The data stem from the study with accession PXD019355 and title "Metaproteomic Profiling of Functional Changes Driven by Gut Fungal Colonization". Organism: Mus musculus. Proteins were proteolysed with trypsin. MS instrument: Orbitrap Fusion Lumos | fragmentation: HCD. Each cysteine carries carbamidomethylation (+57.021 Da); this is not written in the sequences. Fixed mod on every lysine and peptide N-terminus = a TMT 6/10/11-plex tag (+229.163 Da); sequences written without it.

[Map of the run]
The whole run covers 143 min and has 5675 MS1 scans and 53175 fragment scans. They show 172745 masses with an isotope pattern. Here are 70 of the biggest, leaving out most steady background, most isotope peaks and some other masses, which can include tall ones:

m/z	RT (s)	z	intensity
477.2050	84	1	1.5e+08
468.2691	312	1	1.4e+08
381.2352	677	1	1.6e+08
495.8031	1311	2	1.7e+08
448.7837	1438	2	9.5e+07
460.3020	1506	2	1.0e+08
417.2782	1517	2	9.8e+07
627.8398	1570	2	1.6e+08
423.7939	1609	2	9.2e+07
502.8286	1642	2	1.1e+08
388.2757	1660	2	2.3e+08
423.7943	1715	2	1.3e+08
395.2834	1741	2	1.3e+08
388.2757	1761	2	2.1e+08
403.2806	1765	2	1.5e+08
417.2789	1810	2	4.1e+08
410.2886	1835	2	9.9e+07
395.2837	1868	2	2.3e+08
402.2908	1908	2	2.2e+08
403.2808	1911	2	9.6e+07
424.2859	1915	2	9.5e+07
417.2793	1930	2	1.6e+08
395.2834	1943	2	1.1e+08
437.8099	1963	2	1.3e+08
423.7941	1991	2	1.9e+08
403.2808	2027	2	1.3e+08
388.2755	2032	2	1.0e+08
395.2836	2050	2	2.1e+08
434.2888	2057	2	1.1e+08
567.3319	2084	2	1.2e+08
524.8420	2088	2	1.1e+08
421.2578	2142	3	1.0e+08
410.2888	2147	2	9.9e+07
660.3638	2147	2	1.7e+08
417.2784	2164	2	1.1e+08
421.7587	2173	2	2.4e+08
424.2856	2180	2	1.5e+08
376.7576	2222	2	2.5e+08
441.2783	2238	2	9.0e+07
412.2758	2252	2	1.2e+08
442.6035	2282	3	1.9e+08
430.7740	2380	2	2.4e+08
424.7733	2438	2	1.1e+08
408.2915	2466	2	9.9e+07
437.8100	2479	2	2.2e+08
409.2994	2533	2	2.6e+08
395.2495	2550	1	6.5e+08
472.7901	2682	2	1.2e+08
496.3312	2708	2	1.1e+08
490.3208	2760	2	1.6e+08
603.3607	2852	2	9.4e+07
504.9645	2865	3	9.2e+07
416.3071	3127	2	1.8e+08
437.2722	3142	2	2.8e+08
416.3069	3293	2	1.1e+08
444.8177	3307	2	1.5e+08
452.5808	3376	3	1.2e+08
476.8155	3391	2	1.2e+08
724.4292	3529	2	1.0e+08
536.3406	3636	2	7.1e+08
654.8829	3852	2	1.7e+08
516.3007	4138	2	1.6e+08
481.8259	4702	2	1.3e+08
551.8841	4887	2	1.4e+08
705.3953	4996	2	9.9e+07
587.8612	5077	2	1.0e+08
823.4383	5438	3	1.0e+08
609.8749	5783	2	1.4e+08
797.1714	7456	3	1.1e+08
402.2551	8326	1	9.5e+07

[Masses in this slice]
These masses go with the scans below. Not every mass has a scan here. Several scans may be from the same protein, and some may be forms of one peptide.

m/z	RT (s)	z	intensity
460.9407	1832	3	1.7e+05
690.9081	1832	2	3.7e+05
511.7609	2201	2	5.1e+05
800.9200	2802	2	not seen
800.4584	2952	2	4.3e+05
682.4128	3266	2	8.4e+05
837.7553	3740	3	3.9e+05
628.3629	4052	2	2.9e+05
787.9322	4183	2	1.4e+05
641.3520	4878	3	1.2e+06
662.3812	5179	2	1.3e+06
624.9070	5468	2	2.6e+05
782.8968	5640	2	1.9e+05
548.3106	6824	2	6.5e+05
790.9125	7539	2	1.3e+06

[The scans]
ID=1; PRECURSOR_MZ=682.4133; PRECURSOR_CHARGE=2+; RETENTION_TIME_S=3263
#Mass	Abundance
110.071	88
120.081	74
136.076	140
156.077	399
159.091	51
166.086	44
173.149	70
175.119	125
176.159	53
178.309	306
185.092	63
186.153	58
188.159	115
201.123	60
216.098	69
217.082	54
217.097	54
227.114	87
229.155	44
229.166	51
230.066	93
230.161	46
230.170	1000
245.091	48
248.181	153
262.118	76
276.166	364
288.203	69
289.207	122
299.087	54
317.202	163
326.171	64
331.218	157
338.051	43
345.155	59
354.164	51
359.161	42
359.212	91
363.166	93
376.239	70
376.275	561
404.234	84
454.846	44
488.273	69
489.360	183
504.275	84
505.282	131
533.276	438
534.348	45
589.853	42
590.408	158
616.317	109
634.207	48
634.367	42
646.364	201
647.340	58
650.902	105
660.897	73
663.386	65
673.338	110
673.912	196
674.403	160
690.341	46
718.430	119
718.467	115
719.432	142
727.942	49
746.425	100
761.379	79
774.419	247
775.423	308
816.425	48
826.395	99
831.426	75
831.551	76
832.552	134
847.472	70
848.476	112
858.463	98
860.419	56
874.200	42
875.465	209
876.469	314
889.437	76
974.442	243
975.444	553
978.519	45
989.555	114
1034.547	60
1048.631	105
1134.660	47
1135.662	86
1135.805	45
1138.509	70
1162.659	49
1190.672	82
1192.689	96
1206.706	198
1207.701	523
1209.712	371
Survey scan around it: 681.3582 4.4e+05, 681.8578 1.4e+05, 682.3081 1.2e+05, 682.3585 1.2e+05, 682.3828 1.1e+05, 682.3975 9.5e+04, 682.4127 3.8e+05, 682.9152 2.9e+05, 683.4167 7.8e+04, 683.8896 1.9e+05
Ions assigned: 230.170 (whole tag) | 289.207 (a1) | 317.202 (b1) | 376.239 (a2) | 376.275 (y1) | 404.234 (b2) | 489.360 (y2) | 505.282 (a3) | 533.276 (b3) | 590.408 (y3) | 646.364 (b4) | 718.467 (y4) | 746.425 (a5) | 774.419 (b5) | 831.551 (y5) | 847.472 (a6) | 875.465 (b6)
Match: SSELQTIK - 99%

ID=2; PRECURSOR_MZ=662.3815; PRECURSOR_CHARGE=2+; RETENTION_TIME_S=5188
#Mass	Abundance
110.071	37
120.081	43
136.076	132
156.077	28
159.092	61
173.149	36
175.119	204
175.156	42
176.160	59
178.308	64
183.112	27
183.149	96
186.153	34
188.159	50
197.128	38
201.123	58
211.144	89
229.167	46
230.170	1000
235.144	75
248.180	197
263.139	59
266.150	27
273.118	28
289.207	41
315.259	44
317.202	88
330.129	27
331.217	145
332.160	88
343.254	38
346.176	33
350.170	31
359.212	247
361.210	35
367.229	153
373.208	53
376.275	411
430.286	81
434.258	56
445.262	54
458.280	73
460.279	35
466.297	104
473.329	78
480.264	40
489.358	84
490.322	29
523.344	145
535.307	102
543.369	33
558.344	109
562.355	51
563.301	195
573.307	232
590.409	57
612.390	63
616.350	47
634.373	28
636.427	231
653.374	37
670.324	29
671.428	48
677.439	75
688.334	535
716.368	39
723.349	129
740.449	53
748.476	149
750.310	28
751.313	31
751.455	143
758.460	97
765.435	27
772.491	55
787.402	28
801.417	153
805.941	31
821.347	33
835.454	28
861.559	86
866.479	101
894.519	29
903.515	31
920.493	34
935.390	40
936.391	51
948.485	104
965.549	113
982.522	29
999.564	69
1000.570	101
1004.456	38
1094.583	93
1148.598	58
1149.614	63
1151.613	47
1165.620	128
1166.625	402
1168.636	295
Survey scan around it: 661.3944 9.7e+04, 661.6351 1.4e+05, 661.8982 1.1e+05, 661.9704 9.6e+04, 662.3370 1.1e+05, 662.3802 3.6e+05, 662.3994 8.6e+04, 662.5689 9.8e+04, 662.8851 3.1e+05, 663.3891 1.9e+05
Ions assigned: 120.081 (F immonium) | 230.170 (whole tag) | 330.129 (internal VDD) | 331.217 (a1) | 359.212 (b1) | 367.229 (y4-H2O(2+)) | 376.275 (y1) | 430.286 (a2) | 458.280 (b2) | 523.344 (y2) | 573.307 (b3) | 636.427 (y3) | 653.374 (precursor-H2O(2+)) | 670.324 (b4-H2O) | 688.334 (b4) | 751.455 (y4) | 801.417 (b5) | 866.479 (y5) | 920.493 (a6) | 948.485 (b6) | 965.549 (y6)
Match: EVDDLFK - 99%

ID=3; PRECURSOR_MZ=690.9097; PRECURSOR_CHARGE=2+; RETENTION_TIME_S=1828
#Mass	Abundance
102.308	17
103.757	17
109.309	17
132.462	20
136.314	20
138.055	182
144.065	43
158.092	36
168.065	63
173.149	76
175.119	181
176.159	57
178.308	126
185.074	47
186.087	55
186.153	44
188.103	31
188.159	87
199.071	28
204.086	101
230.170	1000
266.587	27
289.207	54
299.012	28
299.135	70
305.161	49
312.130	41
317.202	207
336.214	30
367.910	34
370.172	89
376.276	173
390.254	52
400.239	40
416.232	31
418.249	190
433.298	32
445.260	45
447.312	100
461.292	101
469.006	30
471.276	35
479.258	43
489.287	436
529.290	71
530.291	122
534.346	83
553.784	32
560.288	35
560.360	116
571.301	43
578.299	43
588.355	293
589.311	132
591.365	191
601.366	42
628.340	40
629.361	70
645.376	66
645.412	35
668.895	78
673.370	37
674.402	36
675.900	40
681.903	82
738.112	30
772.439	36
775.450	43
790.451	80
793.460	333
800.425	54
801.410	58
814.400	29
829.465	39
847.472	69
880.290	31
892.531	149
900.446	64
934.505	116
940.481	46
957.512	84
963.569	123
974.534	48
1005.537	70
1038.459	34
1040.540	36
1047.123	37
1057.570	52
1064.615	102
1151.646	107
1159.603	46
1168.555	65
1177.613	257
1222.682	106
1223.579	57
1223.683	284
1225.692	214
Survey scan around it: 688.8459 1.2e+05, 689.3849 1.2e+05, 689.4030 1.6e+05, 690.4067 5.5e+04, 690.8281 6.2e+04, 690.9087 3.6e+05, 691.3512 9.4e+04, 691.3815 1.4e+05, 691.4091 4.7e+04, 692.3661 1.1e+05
Ions assigned: 230.170 (whole tag) | 289.207 (a1) | 317.202 (b1) | 376.276 (y1) | 390.254 (a2) | 400.239 (b2-H2O) | 418.249 (b2) | 447.312 (y2) | 461.292 (a3) | 471.276 (b3-H2O) | 489.287 (b3) | 534.346 (y3) | 560.360 (a4) | 588.355 (b4) | 591.365 (y4) | 674.402 (y5-H2O) | 681.903 (precursor-H2O(2+)) | 772.439 (b6-H2O) | 775.450 (y6-H2O) | 790.451 (b6) | 793.460 (y6) | 829.465 (b7-H2O) | 847.472 (b7) | 892.531 (y7) | 934.505 (b8) | 963.569 (y8) | 1005.537 (b9) | 1064.615 (y9)
Match: STAVTTGSAK - 99%

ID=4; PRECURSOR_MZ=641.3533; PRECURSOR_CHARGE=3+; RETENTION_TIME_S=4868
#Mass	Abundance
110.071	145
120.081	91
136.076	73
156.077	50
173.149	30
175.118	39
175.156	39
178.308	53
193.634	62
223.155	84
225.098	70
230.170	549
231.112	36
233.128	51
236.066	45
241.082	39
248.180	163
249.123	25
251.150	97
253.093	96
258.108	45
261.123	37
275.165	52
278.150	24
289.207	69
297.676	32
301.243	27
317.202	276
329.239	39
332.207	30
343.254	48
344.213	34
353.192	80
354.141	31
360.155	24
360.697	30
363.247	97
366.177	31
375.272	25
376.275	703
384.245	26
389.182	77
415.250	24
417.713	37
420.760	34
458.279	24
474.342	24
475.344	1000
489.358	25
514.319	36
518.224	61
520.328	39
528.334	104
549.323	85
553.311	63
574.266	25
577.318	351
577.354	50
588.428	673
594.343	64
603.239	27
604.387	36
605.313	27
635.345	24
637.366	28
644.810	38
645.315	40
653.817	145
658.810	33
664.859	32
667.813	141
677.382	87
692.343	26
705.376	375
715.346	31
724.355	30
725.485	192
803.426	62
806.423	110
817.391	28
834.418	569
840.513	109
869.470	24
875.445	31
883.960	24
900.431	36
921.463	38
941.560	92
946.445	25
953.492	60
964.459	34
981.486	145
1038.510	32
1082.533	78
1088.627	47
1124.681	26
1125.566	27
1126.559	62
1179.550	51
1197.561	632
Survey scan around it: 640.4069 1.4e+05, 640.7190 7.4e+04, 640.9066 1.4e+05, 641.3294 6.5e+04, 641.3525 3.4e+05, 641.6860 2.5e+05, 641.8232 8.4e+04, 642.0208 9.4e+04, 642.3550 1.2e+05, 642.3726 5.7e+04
Ions assigned: 110.071 (H immonium) | 120.081 (F immonium) | 136.076 (Y immonium) | 223.155 (internal HL-CO) | 225.098 (internal DH-CO) | 230.170 (whole tag) | 231.112 (internal FT-H2O) | 233.128 (internal PY-CO) | 249.123 (internal FT) | 251.150 (internal HL) | 253.093 (internal DH) | 258.108 (internal QE) | 261.123 (internal PY) | 289.207 (a1) | 317.202 (b1) | 354.141 (internal TDH) | 363.247 (y4(2+)) | 366.177 (internal DHL) | 376.275 (y1) | 389.182 (internal PYQ) | 420.760 (y5(2+)) | 475.344 (y2) | 518.224 (internal PYQE) | 549.323 (a3) | 577.318 (b3) | 588.428 (y3) | 635.345 (precursor-H2O(3+)) | 658.810 (b9-H2O(2+)) | 664.859 (y9-NH3(2+)) | 667.813 (b9(2+)) | 677.382 (a4) | 705.376 (b4) | 715.346 (b10-H2O(2+)) | 724.355 (b10(2+)) | 725.485 (y4) | 803.426 (y11(2+)) | 806.423 (a5) | 817.391 (b5-NH3) | 834.418 (b5) | 840.513 (y5) | 941.560 (y6) | 953.492 (a6) | 964.459 (b6-NH3) | 981.486 (b6) | 1082.533 (b7) | 1088.627 (y7) | 1179.550 (b8-H2O) | 1197.561 (b8)
Match: SPYQEFTDHLVK - 99%

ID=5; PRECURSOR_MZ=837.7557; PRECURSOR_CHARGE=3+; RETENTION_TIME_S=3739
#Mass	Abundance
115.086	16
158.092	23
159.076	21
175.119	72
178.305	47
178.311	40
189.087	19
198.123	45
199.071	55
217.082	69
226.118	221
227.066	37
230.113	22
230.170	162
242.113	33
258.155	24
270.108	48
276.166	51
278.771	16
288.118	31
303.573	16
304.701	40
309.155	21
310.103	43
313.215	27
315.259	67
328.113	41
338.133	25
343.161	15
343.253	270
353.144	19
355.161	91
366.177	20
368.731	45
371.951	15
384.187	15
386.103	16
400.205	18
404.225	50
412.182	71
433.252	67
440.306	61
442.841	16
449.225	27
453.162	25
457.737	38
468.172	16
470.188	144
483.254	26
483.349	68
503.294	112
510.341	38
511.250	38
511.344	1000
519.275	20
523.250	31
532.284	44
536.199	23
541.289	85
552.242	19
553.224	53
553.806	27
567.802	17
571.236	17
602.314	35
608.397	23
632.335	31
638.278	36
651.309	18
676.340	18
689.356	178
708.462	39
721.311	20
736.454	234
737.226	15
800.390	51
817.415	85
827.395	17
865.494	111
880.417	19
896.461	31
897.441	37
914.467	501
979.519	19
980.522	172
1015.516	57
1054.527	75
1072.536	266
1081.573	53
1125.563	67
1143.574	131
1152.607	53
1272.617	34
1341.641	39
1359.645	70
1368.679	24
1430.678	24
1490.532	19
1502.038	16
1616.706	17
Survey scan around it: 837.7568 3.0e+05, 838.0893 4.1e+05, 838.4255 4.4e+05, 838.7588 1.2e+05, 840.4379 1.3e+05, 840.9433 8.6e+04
Ions assigned: 158.092 (y1-NH3) | 159.076 (internal AS) | 175.119 (y1) | 189.087 (internal DT-CO) | 198.123 (internal PQ-CO) | 199.071 (internal DT-H2O) | 217.082 (internal DT) | 226.118 (internal PQ) | 230.113 (internal QT) | 230.170 (whole tag) | 258.155 (y2-H2O) | 270.108 (internal DTA-H2O) | 276.166 (y2) | 288.118 (internal DTA) | 315.259 (a1) | 343.253 (b1) | 355.161 (internal PQE) | 384.187 (internal GTPQ) | 400.205 (y7-H2O(2+)) | 404.225 (y3) | 412.182 (internal PQGE) | 440.306 (b2) | 449.225 (y8-NH3(2+)) | 457.737 (y8(2+)) | 470.188 (internal PQED) | 483.349 (a3) | 503.294 (y4) | 511.250 (internal PQGEV) | 511.344 (b3) | 523.250 (internal PAPQE) | 571.236 (internal PQEDT) | 608.397 (b4) | 632.335 (y5) | 638.278 (internal PAPQED) | 689.356 (y6) | 708.462 (a5) | 736.454 (b5) | 800.390 (y7-NH3) | 817.415 (y7) | 865.494 (b6) | 896.461 (y8-H2O) | 897.441 (y8-NH3) | 914.467 (y8) | 980.522 (b7) | 1015.516 (y9) | 1054.527 (y10-H2O) | 1072.536 (y10) | 1081.573 (b8) | 1125.563 (y11-H2O) | 1143.574 (y11) | 1152.607 (b9) | 1272.617 (y12) | 1341.641 (y13-H2O) | 1359.645 (y13) | 1368.679 (b11) | 1430.678 (y14)
Match: LPAPQEDTASEAGTPQGEVQTR - 99%

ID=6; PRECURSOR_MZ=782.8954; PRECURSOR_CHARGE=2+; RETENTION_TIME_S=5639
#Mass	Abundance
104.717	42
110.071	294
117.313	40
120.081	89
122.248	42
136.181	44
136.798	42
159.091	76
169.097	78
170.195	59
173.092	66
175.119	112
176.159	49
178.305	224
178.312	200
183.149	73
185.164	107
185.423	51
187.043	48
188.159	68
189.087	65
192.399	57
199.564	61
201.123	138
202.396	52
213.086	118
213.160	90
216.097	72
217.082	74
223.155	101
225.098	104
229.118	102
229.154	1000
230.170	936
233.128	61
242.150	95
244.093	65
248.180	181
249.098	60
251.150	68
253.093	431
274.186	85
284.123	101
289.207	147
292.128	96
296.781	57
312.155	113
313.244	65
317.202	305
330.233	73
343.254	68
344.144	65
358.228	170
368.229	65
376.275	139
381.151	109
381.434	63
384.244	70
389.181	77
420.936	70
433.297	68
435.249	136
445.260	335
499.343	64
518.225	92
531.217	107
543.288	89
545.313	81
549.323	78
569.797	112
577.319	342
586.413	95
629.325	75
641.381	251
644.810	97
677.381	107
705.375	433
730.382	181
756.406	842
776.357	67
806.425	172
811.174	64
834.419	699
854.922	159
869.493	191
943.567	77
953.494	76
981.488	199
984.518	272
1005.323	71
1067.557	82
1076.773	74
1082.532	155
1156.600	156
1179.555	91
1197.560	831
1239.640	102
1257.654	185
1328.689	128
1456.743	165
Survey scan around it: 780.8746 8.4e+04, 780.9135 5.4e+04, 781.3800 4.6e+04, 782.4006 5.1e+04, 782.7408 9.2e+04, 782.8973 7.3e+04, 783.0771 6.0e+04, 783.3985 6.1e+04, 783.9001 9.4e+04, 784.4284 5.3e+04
Against scan 4, the neutral mass is about 357.26 Da lighter. The peaks in common include that scan's b1, b3, b4, b5, b6, b7 and b8. Moved by the same mass: scan 4's y4 to 368.229 (y3 here).
Ions assigned: 110.071 (H immonium) | 120.081 (F immonium) | 213.160 (y2-H2O) | 230.170 (whole tag) | 289.207 (a1) | 317.202 (b1) | 368.229 (y3) | 389.181 (internal PYQ) | 518.225 (internal PYQE) | 549.323 (a3) | 577.319 (b3) | 677.381 (a4) | 705.375 (b4) | 806.425 (a5) | 834.419 (b5) | 953.494 (a6) | 981.488 (b6) | 1082.532 (b7) | 1179.555 (b8-H2O) | 1197.560 (b8)
Match: SPYQEFTDHLV - 99%

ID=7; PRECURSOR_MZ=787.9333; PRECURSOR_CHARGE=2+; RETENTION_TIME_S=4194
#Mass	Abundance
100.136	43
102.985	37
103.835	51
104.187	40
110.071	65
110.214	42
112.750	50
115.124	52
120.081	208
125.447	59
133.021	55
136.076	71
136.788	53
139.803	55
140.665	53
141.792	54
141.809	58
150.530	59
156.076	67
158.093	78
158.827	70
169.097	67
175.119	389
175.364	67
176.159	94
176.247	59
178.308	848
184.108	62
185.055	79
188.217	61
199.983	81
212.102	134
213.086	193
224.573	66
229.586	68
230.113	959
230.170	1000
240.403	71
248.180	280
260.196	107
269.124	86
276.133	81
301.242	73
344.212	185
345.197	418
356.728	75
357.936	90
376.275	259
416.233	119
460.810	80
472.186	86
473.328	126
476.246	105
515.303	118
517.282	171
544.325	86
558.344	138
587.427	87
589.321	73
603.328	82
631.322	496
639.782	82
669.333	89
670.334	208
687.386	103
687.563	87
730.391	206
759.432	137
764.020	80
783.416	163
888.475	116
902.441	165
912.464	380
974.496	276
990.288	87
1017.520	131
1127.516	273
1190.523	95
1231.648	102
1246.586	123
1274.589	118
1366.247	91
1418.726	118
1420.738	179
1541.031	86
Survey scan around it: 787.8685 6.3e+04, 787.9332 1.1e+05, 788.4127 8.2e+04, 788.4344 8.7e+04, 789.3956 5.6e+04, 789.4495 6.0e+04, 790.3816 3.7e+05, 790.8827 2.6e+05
Ions assigned: 158.093 (y1-NH3) | 175.119 (y1) | 230.170 (whole tag) | 344.212 (b1) | 558.344 (b3) | 687.386 (b4) | 759.432 (y7) | 888.475 (y8) | 974.496 (b7) | 1017.520 (y9) | 1231.648 (y11)
Match: NTIEETGILAER - 80%

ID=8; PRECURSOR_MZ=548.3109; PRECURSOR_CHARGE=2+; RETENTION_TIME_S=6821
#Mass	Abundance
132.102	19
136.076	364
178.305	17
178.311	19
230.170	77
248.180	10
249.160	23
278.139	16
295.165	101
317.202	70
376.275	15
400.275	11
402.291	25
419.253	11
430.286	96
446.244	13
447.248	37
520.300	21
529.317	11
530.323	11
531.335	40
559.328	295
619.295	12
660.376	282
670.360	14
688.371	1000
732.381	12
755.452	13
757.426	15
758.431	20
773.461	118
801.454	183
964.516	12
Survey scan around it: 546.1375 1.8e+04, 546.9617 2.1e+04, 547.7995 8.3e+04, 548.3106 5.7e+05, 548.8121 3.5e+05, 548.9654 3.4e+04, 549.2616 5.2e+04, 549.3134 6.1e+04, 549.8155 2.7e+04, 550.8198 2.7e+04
Ions assigned: 132.102 (y1) | 136.076 (Y immonium) | 230.170 (whole tag) | 295.165 (y2) | 317.202 (b1) | 402.291 (a2) | 430.286 (b2) | 531.335 (a3) | 559.328 (b3) | 660.376 (a4) | 670.360 (b4-H2O) | 688.371 (b4) | 773.461 (a5) | 801.454 (b5) | 964.516 (b6)
Match: SLEEIYL - 99%

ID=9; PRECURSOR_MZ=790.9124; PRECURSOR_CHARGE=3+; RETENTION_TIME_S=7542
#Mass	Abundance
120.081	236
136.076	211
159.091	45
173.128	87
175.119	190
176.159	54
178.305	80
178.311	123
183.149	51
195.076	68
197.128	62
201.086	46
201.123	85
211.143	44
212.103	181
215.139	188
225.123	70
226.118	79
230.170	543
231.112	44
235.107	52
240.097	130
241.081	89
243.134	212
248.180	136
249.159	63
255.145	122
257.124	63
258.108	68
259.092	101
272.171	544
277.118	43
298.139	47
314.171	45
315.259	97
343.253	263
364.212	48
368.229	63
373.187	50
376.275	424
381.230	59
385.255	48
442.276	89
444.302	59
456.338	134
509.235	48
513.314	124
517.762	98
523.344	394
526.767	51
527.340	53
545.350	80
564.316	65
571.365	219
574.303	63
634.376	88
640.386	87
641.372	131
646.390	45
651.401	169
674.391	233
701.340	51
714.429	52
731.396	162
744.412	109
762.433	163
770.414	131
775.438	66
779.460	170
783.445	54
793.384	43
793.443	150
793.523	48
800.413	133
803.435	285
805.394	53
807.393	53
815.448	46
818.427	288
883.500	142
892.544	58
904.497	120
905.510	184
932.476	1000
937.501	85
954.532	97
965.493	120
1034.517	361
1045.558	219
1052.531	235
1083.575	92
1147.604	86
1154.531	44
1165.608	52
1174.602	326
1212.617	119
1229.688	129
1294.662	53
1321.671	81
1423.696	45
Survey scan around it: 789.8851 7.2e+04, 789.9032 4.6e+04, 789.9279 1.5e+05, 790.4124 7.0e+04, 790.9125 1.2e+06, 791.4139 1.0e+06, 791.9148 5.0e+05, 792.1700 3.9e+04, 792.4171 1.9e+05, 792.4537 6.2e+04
Ions assigned: -
Match: no reliable match

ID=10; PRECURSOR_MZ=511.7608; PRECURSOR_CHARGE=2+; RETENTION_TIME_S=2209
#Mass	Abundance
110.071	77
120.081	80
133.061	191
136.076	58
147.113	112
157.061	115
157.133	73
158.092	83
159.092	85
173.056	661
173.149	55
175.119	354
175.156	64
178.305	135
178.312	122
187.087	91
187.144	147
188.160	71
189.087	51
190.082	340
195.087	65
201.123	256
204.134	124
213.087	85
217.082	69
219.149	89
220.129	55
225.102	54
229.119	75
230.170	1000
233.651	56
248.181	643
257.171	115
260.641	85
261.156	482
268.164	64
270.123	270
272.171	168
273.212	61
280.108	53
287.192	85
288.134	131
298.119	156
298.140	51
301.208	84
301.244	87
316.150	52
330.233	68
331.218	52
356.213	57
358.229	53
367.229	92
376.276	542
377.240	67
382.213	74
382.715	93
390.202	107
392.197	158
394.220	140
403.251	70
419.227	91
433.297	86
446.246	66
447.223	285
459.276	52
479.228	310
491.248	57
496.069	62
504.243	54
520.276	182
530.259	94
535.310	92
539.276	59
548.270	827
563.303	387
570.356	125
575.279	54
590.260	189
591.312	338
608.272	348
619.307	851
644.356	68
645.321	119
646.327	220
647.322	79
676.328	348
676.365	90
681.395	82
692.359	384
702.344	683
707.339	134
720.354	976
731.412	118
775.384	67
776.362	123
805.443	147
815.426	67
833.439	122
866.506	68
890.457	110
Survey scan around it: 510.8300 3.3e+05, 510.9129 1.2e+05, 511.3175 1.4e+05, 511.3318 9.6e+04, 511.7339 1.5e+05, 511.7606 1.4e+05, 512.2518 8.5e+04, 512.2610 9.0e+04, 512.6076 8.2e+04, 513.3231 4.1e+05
Ions assigned: 133.061 (y1) | 173.056 (y2-NH3) | 190.082 (y2) | 230.170 (whole tag) | 287.192 (b1) | 419.227 (a2) | 447.223 (b2) | 520.276 (a3) | 530.259 (b3-H2O) | 548.270 (b3) | 591.312 (a4) | 619.307 (b4) | 692.359 (a5) | 702.344 (b5-H2O) | 720.354 (b5) | 805.443 (a6) | 815.426 (b6-H2O) | 833.439 (b6) | 890.457 (b7)
Match: GCTATLGN - 99%

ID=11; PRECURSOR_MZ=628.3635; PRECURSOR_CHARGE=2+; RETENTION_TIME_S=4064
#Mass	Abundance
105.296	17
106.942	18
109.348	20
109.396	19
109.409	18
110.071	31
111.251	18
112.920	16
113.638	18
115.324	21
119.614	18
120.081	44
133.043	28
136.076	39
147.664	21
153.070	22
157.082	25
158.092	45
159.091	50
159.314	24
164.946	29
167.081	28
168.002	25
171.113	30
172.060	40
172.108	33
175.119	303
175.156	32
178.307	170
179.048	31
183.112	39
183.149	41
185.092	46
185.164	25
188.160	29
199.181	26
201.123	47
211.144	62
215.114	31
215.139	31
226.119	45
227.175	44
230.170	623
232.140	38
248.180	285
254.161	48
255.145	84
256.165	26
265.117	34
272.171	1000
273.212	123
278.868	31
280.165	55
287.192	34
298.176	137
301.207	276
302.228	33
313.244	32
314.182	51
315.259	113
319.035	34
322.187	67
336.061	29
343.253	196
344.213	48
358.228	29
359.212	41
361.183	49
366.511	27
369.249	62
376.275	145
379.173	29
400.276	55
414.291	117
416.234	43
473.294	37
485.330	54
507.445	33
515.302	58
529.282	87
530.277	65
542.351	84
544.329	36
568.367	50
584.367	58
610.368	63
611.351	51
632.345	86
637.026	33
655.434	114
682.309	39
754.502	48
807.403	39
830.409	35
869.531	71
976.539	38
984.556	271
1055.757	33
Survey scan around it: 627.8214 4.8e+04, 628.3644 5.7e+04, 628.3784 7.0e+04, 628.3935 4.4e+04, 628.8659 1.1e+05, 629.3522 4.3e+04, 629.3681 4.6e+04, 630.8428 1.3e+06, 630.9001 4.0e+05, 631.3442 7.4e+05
Ions assigned: 158.092 (y1-NH3) | 175.119 (y1) | 230.170 (whole tag) | 254.161 (y2-H2O) | 255.145 (y2-NH3) | 272.171 (y2) | 315.259 (a1) | 343.253 (b1) | 414.291 (b2) | 485.330 (b3) | 542.351 (b4) | 655.434 (b5) | 754.502 (b6) | 869.531 (b7) | 984.556 (b8)
Match: IAAGLVDDPR - 99%

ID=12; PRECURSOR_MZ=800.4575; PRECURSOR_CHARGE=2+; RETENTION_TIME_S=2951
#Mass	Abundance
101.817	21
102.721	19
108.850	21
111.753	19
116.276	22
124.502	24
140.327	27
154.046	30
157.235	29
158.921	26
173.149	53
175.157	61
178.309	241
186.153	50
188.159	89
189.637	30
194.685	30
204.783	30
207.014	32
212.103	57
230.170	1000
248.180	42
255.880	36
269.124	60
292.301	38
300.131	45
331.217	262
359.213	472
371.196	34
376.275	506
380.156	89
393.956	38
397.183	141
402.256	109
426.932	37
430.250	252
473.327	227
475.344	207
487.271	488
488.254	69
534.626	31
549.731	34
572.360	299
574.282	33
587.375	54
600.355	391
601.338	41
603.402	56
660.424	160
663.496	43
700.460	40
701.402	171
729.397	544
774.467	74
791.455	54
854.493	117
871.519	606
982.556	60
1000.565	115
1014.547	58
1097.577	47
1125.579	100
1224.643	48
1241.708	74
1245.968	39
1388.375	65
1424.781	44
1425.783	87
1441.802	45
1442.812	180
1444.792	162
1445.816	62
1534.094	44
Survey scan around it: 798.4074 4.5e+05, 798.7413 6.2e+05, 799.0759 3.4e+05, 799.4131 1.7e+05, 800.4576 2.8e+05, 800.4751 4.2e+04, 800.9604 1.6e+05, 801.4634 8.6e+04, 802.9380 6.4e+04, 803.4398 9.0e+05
Ions assigned: 212.103 (internal PN) | 230.170 (whole tag) | 269.124 (internal PNG) | 300.131 (internal NGQ) | 331.217 (a1) | 359.213 (b1) | 376.275 (y1) | 397.183 (internal PNGQ) | 402.256 (a2) | 430.250 (b2) | 475.344 (y2) | 487.271 (b3) | 572.360 (a4) | 600.355 (b4) | 603.402 (y3) | 660.424 (y4) | 701.402 (a5) | 729.397 (b5) | 774.467 (y5) | 791.455 (precursor-H2O(2+)) | 854.493 (y6-NH3) | 871.519 (y6) | 982.556 (y7-H2O) | 1000.565 (y7) | 1097.577 (a9) | 1125.579 (b9) | 1224.643 (b10) | 1241.708 (y10)
Match: EAGIEPNGQVK - 99%

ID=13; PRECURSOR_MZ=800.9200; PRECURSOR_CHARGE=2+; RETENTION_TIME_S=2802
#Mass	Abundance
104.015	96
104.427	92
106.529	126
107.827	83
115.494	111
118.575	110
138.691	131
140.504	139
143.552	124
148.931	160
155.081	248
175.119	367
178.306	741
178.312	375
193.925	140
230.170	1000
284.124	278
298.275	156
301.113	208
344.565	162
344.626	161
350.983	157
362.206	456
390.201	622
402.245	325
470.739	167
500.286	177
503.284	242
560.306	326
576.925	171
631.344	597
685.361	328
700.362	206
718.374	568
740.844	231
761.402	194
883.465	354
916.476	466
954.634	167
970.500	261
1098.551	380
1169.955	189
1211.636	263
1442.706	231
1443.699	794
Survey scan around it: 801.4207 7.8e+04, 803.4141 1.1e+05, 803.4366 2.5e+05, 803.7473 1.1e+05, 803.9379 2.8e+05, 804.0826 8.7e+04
Ions assigned: 155.081 (internal PG) | 175.119 (y1) | 230.170 (whole tag) | 284.124 (internal PGE) | 362.206 (a1) | 390.201 (b1) | 402.245 (y3) | 503.284 (b2) | 560.306 (b3) | 631.344 (b4) | 685.361 (y6) | 700.362 (b5-H2O) | 718.374 (b5) | 883.465 (y8) | 916.476 (b7) | 970.500 (y9) | 1098.551 (y11) | 1211.636 (y12)
Match: CLGASPTPGEVQR - 99%

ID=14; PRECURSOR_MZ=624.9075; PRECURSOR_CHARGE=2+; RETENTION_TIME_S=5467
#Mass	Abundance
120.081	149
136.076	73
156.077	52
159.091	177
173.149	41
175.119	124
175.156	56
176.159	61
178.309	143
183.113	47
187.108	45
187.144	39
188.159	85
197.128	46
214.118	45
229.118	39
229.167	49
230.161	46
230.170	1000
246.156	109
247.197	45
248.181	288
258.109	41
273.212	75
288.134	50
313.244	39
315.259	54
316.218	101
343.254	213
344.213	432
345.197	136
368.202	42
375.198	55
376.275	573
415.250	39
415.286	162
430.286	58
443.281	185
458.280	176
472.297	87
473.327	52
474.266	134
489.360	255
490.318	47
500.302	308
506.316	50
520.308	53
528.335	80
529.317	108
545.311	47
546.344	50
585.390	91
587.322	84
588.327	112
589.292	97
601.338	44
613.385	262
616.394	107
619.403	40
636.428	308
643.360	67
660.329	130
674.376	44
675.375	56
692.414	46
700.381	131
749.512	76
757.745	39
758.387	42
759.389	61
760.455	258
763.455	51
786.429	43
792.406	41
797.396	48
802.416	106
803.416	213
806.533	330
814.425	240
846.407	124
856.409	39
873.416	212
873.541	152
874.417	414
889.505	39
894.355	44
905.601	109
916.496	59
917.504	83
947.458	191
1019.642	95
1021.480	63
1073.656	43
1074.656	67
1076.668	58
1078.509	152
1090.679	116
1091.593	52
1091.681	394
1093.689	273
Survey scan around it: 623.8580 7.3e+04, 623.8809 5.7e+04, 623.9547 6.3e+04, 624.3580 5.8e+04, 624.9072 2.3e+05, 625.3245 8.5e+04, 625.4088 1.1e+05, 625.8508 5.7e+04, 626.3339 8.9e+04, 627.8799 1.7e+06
Ions assigned: 120.081 (F immonium) | 230.170 (whole tag) | 316.218 (a1) | 344.213 (b1) | 376.275 (y1) | 415.286 (a2) | 443.281 (b2) | 489.360 (y2) | 500.302 (b3) | 585.390 (a4) | 613.385 (b4) | 616.394 (precursor-NH3(2+)) | 619.403 (y3-NH3) | 636.428 (y3) | 749.512 (y4) | 760.455 (b5) | 806.533 (y5) | 873.541 (b6) | 905.601 (y6)
Match: NVGIFLK - 99%

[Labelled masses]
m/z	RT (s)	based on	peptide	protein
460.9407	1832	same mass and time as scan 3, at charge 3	STAVTTGSAK	Raly
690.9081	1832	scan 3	STAVTTGSAK	Raly
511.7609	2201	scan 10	GCTATLGN	Rps2
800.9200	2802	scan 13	CLGASPTPGEVQR	Calml4
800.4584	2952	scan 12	EAGIEPNGQVK	Calml4
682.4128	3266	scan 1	SSELQTIK	Raly
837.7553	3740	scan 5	LPAPQEDTASEAGTPQGEVQTR	Raly
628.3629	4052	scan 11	IAAGLVDDPR	Trap1
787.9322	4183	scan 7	NTIEETGILAER (uncertain)	Lamc1, if the peptide is right
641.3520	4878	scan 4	SPYQEFTDHLVK	Rps2
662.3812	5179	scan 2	EVDDLFK	Calml4
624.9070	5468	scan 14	NVGIFLK	Supt16h
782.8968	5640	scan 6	SPYQEFTDHLV	Rps2
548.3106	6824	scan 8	SLEEIYL	Rps2
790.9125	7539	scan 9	not assigned	-

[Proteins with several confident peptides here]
- Scans 1, 3 and 5: 3 peptides of RNA-binding protein Raly (Raly, Q64012). These scans cover residues 170-179, 184-191 and 261-282 of its 312 residues.
- Scans 2, 12 and 13: 3 peptides of Calmodulin-like protein 4 (Calml4, Q91WQ9). These scans cover residues 39-51 and 121-138 of its 153 residues.
- Scans 4, 6, 8 and 10: 4 peptides of Small ribosomal subunit protein uS5 (Rps2, P25444). These scans cover residues 77-83, 228-235 and 264-275 of its 293 residues.